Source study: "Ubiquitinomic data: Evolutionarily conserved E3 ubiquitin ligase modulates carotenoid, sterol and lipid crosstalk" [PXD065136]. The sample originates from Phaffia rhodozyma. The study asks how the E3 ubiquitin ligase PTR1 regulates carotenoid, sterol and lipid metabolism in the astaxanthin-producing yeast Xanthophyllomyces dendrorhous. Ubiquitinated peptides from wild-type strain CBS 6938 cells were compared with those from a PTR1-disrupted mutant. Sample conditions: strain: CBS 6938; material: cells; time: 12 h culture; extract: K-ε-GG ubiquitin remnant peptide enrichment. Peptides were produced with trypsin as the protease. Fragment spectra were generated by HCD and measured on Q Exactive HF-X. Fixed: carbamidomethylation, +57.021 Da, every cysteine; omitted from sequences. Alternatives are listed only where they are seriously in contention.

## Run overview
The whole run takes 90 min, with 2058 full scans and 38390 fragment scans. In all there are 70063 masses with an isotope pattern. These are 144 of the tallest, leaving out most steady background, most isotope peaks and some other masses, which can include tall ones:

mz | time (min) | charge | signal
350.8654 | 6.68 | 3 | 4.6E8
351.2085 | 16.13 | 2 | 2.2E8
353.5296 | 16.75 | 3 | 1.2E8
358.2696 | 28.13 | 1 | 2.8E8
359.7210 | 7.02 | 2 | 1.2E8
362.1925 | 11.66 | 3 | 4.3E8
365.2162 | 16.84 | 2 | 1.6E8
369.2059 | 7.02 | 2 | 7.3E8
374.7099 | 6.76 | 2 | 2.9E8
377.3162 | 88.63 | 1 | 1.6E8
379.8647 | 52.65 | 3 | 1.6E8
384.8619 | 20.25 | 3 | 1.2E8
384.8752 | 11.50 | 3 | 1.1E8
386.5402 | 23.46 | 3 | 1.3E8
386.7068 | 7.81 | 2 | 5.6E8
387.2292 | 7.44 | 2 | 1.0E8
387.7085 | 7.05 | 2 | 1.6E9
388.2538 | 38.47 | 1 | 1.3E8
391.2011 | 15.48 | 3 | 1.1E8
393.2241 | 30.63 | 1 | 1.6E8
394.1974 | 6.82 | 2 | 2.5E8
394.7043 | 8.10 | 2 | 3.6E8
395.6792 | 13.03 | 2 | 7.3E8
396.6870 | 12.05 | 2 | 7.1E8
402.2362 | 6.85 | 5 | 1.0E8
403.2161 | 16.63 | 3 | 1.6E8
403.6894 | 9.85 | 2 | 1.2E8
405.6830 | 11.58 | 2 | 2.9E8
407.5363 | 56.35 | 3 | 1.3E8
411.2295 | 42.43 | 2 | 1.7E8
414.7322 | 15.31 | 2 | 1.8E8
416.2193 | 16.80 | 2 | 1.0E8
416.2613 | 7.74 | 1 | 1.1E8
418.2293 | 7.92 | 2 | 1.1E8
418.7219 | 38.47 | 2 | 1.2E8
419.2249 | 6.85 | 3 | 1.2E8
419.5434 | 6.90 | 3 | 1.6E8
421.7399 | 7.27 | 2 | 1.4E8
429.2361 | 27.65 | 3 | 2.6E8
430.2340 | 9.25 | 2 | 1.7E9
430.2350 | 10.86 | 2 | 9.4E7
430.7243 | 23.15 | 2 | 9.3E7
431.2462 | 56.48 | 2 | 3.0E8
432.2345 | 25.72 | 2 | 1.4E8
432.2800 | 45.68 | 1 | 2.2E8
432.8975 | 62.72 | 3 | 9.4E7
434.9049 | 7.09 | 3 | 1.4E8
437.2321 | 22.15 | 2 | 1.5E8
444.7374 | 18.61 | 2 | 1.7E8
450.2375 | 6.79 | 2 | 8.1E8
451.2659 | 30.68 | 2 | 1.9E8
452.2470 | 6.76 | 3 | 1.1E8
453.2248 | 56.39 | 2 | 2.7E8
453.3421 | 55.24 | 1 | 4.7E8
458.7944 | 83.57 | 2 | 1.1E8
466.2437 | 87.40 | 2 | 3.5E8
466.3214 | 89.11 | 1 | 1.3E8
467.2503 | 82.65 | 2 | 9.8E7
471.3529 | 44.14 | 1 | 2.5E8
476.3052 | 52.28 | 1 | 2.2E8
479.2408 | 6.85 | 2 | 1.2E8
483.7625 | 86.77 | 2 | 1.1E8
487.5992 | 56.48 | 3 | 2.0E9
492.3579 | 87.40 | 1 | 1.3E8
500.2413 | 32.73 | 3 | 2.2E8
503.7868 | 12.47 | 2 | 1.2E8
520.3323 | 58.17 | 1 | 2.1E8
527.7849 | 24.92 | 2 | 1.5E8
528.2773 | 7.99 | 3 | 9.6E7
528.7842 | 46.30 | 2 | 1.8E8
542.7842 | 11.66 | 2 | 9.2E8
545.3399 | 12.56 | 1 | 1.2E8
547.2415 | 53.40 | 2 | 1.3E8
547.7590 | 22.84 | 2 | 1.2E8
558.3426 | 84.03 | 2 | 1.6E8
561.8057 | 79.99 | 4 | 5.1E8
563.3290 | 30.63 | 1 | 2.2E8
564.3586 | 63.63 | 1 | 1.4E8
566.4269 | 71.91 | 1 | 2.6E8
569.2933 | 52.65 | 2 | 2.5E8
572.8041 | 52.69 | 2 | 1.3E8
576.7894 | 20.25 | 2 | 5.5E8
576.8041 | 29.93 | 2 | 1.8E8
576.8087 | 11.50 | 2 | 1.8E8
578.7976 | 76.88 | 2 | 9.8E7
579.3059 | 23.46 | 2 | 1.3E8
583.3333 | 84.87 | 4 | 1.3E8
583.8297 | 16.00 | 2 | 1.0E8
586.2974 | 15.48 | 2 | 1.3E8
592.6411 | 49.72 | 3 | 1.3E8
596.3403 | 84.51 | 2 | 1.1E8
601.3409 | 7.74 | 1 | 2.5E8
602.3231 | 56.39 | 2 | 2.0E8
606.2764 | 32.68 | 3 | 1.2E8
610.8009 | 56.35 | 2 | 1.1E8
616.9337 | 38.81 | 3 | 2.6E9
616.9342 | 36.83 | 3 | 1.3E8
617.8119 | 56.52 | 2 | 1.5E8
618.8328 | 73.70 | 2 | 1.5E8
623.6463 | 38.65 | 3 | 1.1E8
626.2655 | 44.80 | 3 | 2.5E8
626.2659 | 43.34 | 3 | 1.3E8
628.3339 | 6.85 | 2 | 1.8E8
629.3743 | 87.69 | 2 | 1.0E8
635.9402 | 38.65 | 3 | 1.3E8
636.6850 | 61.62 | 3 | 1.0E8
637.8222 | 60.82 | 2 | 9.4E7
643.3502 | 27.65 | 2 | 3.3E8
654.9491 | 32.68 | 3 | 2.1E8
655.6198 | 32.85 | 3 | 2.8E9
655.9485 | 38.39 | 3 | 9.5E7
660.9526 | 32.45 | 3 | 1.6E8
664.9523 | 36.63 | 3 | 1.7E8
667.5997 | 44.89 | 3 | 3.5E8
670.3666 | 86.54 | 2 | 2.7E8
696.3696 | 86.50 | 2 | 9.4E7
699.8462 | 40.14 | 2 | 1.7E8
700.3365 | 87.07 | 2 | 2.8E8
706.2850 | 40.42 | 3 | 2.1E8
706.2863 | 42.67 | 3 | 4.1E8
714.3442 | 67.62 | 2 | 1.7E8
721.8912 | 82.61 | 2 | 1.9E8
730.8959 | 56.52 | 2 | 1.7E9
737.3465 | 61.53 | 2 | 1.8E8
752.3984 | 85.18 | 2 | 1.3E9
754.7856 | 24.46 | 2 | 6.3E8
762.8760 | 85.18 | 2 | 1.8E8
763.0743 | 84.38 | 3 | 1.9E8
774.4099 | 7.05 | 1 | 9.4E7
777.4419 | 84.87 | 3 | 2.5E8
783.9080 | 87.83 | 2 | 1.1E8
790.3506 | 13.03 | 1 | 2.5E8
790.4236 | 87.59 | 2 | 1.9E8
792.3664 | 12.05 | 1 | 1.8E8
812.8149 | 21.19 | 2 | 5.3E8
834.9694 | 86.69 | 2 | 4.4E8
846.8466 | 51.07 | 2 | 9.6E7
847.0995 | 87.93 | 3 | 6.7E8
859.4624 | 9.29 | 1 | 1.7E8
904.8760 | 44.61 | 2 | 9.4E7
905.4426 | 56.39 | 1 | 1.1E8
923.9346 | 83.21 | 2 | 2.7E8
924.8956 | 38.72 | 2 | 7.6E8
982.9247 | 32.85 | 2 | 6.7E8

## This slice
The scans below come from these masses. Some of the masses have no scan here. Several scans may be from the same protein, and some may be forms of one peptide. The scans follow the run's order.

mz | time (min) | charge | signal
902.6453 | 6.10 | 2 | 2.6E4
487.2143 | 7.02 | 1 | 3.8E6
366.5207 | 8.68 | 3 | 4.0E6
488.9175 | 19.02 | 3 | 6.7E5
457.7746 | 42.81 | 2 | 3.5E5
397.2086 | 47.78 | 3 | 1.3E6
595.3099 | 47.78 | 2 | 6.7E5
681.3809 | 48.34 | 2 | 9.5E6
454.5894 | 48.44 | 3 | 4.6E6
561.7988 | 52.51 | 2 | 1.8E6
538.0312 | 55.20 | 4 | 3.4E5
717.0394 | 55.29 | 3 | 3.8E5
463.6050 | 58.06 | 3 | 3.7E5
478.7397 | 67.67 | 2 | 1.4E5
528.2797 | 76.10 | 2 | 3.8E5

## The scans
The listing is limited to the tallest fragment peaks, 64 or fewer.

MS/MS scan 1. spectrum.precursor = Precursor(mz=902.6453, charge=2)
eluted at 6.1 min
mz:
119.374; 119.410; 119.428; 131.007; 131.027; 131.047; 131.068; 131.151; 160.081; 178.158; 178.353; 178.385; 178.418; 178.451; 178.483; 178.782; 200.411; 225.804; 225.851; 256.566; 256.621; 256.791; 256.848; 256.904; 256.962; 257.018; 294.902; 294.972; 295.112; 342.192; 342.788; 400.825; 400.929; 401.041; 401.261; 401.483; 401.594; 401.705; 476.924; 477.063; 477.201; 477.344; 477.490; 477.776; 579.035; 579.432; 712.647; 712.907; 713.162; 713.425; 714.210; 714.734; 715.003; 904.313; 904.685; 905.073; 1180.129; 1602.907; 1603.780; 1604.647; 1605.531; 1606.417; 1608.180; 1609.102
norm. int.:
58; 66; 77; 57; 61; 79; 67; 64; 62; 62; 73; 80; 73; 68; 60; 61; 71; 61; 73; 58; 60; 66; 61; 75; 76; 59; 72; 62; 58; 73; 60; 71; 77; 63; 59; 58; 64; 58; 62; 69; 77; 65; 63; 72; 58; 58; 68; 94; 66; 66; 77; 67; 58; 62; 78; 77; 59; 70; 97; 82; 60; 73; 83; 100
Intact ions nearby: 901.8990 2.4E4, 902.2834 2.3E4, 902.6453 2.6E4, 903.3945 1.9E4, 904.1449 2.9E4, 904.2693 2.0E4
Top hit: no confident match

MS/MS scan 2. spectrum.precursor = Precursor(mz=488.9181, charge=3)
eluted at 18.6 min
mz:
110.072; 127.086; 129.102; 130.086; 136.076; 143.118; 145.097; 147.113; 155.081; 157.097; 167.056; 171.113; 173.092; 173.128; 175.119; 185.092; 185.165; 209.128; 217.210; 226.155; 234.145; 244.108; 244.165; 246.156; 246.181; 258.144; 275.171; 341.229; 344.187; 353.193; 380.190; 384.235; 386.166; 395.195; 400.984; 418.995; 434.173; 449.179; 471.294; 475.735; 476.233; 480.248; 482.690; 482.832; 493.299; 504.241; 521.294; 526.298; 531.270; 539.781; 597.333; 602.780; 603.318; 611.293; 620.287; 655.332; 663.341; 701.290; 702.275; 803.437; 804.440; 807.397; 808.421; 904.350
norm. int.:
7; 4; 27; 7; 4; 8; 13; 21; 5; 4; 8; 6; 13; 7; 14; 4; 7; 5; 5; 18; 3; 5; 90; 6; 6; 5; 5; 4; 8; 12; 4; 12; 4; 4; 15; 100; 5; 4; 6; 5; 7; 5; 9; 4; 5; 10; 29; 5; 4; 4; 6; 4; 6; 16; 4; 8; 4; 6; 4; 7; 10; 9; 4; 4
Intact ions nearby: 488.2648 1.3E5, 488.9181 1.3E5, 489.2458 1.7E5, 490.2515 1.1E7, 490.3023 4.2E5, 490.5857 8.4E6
Top hit: LNRHPSMNGVDPK
Posterior probability: 99%
Ions assigned:
y1: 147.11
y2: 244.17
y5²⁺: 258.14
b3: 384.24
b4: 521.29
b6²⁺: 353.19
b8²⁺: 475.74
b9²⁺: 504.24
b11²⁺: 611.29
y1-H2O: 129.10
y1-NH3: 130.09
y2-H2O: 226.16
b6-H2O²⁺: 344.19
b11-NH3²⁺: 602.78
a4: 493.30
int(NGVD): 386.17
Imm-H: 110.07

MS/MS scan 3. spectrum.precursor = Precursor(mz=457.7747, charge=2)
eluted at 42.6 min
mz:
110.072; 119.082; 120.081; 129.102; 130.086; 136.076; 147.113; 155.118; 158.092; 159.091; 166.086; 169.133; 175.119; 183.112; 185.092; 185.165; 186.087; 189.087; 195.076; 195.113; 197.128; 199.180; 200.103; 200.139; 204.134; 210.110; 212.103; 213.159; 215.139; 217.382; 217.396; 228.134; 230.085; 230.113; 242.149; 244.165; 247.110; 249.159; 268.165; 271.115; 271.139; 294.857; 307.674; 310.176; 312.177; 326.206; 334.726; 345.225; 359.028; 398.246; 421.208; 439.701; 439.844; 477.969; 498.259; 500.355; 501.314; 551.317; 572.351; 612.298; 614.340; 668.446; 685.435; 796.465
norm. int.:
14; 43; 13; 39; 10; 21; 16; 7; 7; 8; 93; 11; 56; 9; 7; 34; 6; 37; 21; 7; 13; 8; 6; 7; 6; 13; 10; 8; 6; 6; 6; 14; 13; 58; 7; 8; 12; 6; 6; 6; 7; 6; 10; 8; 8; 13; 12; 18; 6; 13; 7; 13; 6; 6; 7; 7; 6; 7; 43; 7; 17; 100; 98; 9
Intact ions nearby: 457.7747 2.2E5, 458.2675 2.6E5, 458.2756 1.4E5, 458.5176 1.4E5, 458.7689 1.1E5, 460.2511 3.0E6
Top hit: TQLNIAVR
Posterior probability: 50%
Ions assigned:
y1: 175.12
y3: 345.23
y5: 572.35
y6: 685.44
b2: 230.11
y1-NH3: 158.09
y7-NH3: 796.47
b2-H2O: 212.10

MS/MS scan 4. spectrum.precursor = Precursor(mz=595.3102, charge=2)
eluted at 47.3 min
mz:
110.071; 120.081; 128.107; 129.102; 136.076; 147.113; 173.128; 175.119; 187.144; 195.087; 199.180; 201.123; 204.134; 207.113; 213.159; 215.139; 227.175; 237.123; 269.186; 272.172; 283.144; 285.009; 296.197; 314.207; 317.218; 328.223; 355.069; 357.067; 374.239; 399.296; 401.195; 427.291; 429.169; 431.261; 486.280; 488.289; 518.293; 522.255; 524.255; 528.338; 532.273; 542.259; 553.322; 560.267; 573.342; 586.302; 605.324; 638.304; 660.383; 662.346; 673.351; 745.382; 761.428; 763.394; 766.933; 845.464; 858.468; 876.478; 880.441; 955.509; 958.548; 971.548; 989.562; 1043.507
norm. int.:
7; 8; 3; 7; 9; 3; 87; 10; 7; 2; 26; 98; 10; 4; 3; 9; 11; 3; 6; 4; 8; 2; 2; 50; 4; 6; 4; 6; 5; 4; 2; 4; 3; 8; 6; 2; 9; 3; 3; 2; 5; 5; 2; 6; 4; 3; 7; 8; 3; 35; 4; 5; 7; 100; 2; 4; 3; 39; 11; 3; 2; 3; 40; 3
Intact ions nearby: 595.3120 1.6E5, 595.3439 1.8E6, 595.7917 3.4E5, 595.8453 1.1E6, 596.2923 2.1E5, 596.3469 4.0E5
Top hit: SFGHTQFIPR
Posterior probability: 90%
Ions assigned:
y1: 175.12
y2: 272.17
y5: 660.38
y6: 761.43
y8: 955.51
a2: 207.11
precursor-H2O²⁺: 586.30
Imm-H: 110.07
Imm-F: 120.08
Apparently also in the isolation window: TVLITGSSGGIGK, 2+, precursor 595.34. Ions: y1 147.11, b2 201.12, y2 204.13, b3 314.21, y3 317.22, y4 374.24, b4 427.29, y5 431.26, y6 518.29, b5 528.34, y7 605.32, y8 662.35, y9 763.39, y10 876.48, y11 989.56

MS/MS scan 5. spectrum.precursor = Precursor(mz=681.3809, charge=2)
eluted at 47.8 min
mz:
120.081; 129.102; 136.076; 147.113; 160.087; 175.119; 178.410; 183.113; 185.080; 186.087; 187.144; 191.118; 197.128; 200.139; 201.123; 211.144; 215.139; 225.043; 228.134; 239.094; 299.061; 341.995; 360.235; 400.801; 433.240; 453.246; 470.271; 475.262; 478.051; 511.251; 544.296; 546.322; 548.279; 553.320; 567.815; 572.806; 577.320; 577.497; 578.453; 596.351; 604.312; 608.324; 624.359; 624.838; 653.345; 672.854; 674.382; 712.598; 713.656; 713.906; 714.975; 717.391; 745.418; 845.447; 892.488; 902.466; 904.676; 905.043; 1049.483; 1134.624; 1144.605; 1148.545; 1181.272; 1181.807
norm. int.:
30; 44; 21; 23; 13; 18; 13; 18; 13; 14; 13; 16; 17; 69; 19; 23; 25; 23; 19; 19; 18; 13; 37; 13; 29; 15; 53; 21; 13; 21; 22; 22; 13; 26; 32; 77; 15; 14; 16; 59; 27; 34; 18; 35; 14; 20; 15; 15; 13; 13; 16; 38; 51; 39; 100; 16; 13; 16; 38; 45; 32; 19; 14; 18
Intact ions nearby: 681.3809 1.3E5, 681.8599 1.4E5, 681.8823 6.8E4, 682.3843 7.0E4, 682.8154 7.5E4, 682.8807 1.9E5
Top hit: NLK[GG]FAQLGTQK
Posterior probability: 99%
Ions assigned:
y1: 147.11
y4: 433.24
y5: 546.32
y6: 674.38
y7: 745.42
y8: 892.49
y9: 1134.62
y9²⁺: 567.82
y10²⁺: 624.36
b2: 228.13
b3: 470.27
b9²⁺: 544.30
b10²⁺: 608.32
y1-H2O: 129.10
b3-NH3: 453.25
a2: 200.14
Imm-F: 120.08

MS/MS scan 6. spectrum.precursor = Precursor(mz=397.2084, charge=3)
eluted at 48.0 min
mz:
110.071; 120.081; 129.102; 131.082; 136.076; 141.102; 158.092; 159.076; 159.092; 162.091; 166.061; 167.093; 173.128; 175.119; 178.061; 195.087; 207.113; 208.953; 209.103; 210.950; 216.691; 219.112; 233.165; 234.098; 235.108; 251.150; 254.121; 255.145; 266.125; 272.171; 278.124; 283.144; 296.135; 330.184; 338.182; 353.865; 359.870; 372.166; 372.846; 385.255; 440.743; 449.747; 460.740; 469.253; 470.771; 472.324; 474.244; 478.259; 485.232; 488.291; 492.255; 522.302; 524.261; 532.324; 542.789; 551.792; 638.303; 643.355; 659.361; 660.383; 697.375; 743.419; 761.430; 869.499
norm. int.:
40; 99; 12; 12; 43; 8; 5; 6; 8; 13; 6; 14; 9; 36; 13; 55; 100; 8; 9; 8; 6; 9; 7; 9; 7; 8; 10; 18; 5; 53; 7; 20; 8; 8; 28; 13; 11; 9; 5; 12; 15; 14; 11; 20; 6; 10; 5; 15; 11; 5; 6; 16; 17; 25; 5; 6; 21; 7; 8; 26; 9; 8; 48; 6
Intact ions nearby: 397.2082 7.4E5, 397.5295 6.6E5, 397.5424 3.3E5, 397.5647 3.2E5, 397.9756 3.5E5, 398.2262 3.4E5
Same neutral mass as scan 4, at another charge. Shared peaks include scan 4's y1, y2, y5 and y6.
Top hit: SFGHTQFIPR
Posterior probability: 99%
Ions assigned:
y1: 175.12
y2: 272.17
y3: 385.26
y4: 532.32
y5: 660.38
y6: 761.43
y7²⁺: 449.75
y8²⁺: 478.26
y9²⁺: 551.79
b2: 235.11
y1-NH3: 158.09
y2-NH3: 255.15
y5-NH3: 643.36
y6-H2O: 743.42
y7-H2O²⁺: 440.74
y8-H2O²⁺: 469.25
y9-H2O²⁺: 542.79
a2: 207.11
int(GH-CO): 167.09
int(GH): 195.09
int(GHT-H2O): 278.12
int(GHT): 296.14
Imm-H: 110.07
Imm-F: 120.08

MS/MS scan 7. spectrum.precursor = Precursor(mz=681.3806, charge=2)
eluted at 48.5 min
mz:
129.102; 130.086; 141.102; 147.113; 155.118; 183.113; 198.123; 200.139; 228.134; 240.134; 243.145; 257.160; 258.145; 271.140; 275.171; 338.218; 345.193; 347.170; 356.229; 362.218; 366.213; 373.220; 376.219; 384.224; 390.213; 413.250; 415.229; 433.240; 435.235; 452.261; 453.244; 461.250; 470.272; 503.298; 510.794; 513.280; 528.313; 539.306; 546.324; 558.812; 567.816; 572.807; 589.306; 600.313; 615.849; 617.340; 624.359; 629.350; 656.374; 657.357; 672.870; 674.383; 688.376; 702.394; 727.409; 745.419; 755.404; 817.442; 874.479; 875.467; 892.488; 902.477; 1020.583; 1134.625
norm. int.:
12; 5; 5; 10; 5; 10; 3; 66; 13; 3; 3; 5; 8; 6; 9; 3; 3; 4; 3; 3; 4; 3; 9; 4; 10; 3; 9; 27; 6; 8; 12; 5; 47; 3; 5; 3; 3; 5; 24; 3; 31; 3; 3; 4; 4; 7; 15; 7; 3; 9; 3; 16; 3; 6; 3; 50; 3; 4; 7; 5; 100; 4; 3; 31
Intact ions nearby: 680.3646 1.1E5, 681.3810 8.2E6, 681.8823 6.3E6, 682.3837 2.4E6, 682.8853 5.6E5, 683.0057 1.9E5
The same precursor as scan 5. The peaks in common include scan 5's y4, y5, y6, y7, y8, y9, y9²⁺ and y10²⁺.
Top hit: NLK[GG]FAQLGTQK
Posterior probability: 99%
Ions assigned:
y1: 147.11
y2: 275.17
y3: 376.22
y4: 433.24
y5: 546.32
y6: 674.38
y7: 745.42
y8: 892.49
y9: 1134.63
y9²⁺: 567.82
y10²⁺: 624.36
b2: 228.13
b3: 470.27
b4: 617.34
b5: 688.38
y1-H2O: 129.10
y1-NH3: 130.09
y2-H2O: 257.16
y2-NH3: 258.15
y4-H2O: 415.23
y5-H2O: 528.31
y6-H2O: 656.37
y6-NH3: 657.36
y7-H2O: 727.41
y8-H2O: 874.48
y8-NH3: 875.47
y9-H2O²⁺: 558.81
y10-NH3²⁺: 615.85
b3-H2O: 452.26
b3-NH3: 453.24
b4-NH3: 600.31
a2: 200.14
precursor-NH3²⁺: 672.87
int(FAQ): 347.17
int(LK[GG]): 356.23
int(K[GG]F-CO): 362.22
int(K[GG]F): 390.21
int(K[GG]FA): 461.25
int(LK[GG]F): 503.30
int(K[GG]FAQ): 589.31

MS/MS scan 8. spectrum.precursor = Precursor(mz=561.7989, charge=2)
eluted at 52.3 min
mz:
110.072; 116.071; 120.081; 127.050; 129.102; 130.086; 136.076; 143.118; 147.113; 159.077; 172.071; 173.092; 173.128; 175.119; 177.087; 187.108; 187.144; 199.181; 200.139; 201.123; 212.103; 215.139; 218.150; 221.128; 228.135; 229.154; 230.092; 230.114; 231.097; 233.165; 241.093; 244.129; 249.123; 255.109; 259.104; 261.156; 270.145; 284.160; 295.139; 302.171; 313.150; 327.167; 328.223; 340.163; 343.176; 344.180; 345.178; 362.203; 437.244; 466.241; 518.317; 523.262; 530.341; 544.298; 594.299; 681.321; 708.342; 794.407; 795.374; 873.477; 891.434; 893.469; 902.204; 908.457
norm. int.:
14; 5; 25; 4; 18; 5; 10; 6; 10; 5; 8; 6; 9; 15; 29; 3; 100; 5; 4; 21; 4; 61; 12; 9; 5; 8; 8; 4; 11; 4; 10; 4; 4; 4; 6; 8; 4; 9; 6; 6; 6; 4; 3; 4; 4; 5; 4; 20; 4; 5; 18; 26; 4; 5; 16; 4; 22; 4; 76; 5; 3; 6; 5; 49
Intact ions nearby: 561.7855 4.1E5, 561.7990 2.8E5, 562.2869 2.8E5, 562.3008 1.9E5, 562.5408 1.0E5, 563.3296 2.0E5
Top hit: TLISNAGGSFR
Posterior probability: 99%
Ions assigned:
y1: 175.12
y4: 466.24
y5: 523.26
y6: 594.30
y7: 708.34
y8: 795.37
y9: 908.46
b2: 215.14
b3: 328.22
y9-NH3: 891.43
a2: 187.14
int(IS-CO): 173.13
int(IS): 201.12
Imm-F: 120.08

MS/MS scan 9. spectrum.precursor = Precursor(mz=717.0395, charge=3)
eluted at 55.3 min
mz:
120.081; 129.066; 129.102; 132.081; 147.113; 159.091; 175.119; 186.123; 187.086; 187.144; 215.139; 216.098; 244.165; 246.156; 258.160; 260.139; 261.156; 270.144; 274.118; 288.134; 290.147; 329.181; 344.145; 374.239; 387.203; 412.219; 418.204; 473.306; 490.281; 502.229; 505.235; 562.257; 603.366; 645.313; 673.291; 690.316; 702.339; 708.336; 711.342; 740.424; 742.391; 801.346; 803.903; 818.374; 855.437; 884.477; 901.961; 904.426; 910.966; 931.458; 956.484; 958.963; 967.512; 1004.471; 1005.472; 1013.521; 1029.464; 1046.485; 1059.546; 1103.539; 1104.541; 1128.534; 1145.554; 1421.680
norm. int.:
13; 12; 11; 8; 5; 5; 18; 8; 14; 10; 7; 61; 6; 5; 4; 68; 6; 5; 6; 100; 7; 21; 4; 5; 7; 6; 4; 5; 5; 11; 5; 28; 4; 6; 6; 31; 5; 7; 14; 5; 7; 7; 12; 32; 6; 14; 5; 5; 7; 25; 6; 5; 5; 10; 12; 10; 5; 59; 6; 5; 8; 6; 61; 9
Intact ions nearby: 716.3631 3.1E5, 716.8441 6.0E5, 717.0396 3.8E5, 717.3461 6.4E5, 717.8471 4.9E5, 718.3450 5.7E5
Top hit: SQLTIGKPSSGHTSGYYLPR
Posterior probability: 90%
Ions assigned:
y1: 175.12
y7: 855.44
y8: 956.48
y13: 1421.68
y13²⁺: 711.34
y15²⁺: 803.90
y17²⁺: 910.97
y18²⁺: 967.51
b2: 216.10
b3: 329.18
y13-H2O²⁺: 702.34
y17-H2O²⁺: 901.96
b4-H2O: 412.22
Apparently also in the isolation window: TWVDLQQGSQDR, 2+, precursor 716.84. Ions: b2 288.13, y2 290.15, b3 387.20, y3 418.20, b4 502.23, y4 505.24, y5 562.26, y6 690.32, y7 818.37, y8 931.46, y9 1046.49, y10 1145.55

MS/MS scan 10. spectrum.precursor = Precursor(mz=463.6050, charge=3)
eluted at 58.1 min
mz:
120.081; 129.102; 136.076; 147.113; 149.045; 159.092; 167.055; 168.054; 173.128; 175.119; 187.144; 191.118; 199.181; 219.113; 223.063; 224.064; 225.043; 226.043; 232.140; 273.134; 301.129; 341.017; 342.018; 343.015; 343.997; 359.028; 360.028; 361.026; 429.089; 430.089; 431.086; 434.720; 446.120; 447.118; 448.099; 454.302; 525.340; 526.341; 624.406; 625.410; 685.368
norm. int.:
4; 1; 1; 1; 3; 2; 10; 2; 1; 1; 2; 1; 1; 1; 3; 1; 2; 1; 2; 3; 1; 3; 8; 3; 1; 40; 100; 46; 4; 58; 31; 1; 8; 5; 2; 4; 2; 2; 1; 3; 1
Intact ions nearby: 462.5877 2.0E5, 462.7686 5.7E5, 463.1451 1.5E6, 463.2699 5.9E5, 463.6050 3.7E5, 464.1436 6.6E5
Top hit: FAQLGTQK[GG]LLR
Posterior probability: 60%
Ions assigned:
y1: 175.12
b2: 219.11
y4-H2O: 625.41
a2: 191.12
Imm-F: 120.08

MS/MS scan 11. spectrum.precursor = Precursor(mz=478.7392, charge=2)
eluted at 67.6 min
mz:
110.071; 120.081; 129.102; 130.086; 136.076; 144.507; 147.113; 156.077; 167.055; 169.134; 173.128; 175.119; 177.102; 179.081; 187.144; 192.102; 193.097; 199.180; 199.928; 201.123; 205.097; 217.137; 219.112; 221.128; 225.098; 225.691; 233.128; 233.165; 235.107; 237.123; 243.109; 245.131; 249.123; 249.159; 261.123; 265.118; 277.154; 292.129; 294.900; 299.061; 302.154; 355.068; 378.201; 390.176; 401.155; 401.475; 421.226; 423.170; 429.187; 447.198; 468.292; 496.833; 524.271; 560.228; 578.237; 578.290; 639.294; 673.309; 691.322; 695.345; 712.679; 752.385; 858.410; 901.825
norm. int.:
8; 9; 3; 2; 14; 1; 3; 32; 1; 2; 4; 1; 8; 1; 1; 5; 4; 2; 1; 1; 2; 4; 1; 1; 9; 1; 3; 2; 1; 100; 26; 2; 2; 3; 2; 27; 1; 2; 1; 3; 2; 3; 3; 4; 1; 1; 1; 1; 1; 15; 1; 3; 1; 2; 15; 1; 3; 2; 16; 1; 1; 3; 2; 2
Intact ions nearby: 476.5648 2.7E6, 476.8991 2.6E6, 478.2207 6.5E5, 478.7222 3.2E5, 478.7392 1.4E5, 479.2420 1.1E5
Top hit: GFIDDYVK
Posterior probability: 90%
Ions assigned:
y1: 147.11
y4: 524.27
y5: 639.29
y6: 752.39
b2: 205.10
y1-H2O: 129.10
y1-NH3: 130.09
a2: 177.10
Imm-F: 120.08
Imm-Y: 136.08

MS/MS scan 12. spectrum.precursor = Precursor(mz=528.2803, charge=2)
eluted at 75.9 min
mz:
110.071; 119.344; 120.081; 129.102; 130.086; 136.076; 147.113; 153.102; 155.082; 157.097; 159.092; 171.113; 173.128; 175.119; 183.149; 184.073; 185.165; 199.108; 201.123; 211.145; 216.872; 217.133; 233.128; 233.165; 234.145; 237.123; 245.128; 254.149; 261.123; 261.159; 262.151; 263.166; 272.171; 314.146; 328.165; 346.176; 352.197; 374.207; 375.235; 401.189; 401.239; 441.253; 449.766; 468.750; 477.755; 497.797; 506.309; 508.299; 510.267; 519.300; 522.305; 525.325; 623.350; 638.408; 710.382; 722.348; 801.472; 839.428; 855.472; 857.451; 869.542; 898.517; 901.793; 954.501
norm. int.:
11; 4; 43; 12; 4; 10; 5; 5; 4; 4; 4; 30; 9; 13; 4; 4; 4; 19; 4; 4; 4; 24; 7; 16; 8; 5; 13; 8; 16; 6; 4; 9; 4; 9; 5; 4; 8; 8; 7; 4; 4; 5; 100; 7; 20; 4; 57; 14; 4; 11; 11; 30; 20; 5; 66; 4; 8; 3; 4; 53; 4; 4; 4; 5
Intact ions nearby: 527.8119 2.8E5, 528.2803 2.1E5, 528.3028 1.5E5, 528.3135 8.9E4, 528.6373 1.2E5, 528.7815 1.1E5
Top hit: TPFSTFISR
Posterior probability: 99%
Ions assigned:
y1: 175.12
y2: 262.15
y3: 375.24
y4: 522.31
y5: 623.35
y6: 710.38
y7: 857.45
y8: 954.50
y8²⁺: 477.76
b2: 199.11
b3: 346.18
y8-H2O²⁺: 468.75
b3-H2O: 328.17
a2: 171.11
Imm-F: 120.08

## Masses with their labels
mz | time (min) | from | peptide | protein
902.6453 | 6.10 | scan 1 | not assigned | -
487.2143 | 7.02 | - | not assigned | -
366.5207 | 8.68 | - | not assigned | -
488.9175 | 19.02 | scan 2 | LNRHPSMNGVDPK | 60S ribosomal protein L29 (A0A0F7SH11)
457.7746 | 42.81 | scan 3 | TQLNIAVR (uncertain) | 60S ribosomal protein L29 (A0A0F7SH11), if the peptide is right
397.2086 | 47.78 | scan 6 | SFGHTQFIPR | Dipeptidyl peptidase 3 (A0A0F7SMM2)
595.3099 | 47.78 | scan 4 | SFGHTQFIPR | Dipeptidyl peptidase 3 (A0A0F7SMM2)
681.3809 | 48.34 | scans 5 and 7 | NLK[GG]FAQLGTQK | 60S ribosomal protein L29 (A0A0F7SH11)
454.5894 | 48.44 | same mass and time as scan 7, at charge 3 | NLK[GG]FAQLGTQK | 60S ribosomal protein L29 (A0A0F7SH11)
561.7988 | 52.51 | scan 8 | TLISNAGGSFR | Thioredoxin-like fold (A0A0F7SUH6)
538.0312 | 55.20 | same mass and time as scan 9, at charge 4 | SQLTIGKPSSGHTSGYYLPR | Dipeptidyl peptidase 3 (A0A0F7SMM2)
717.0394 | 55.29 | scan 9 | SQLTIGKPSSGHTSGYYLPR | Dipeptidyl peptidase 3 (A0A0F7SMM2)
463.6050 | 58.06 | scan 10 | FAQLGTQK[GG]LLR (uncertain) | 60S ribosomal protein L29 (A0A0F7SH11), if the peptide is right
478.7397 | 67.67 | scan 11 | GFIDDYVK | Dipeptidyl peptidase 3 (A0A0F7SMM2)
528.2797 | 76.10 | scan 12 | TPFSTFISR | Thioredoxin-like fold (A0A0F7SUH6)

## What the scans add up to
- Scans 2, 5 and 7: 2 peptides of 60S ribosomal protein L29 (A0A0F7SH11, Phaffia rhodozyma). These scans cover residues 560-572 and 576-586 of its 613 residues. Scans 3 and 10 may belong here too.
- Scans 4, 6, 9 and 11: 3 peptides of Dipeptidyl peptidase 3 (A0A0F7SMM2, Phaffia rhodozyma). These scans cover residues 125-134, 170-189 and 276-283 of its 699 residues.
- Scans 8 and 12: 2 peptides of Thioredoxin-like fold (A0A0F7SUH6, Phaffia rhodozyma). These scans cover residues 162-170 and 389-399 of its 408 residues.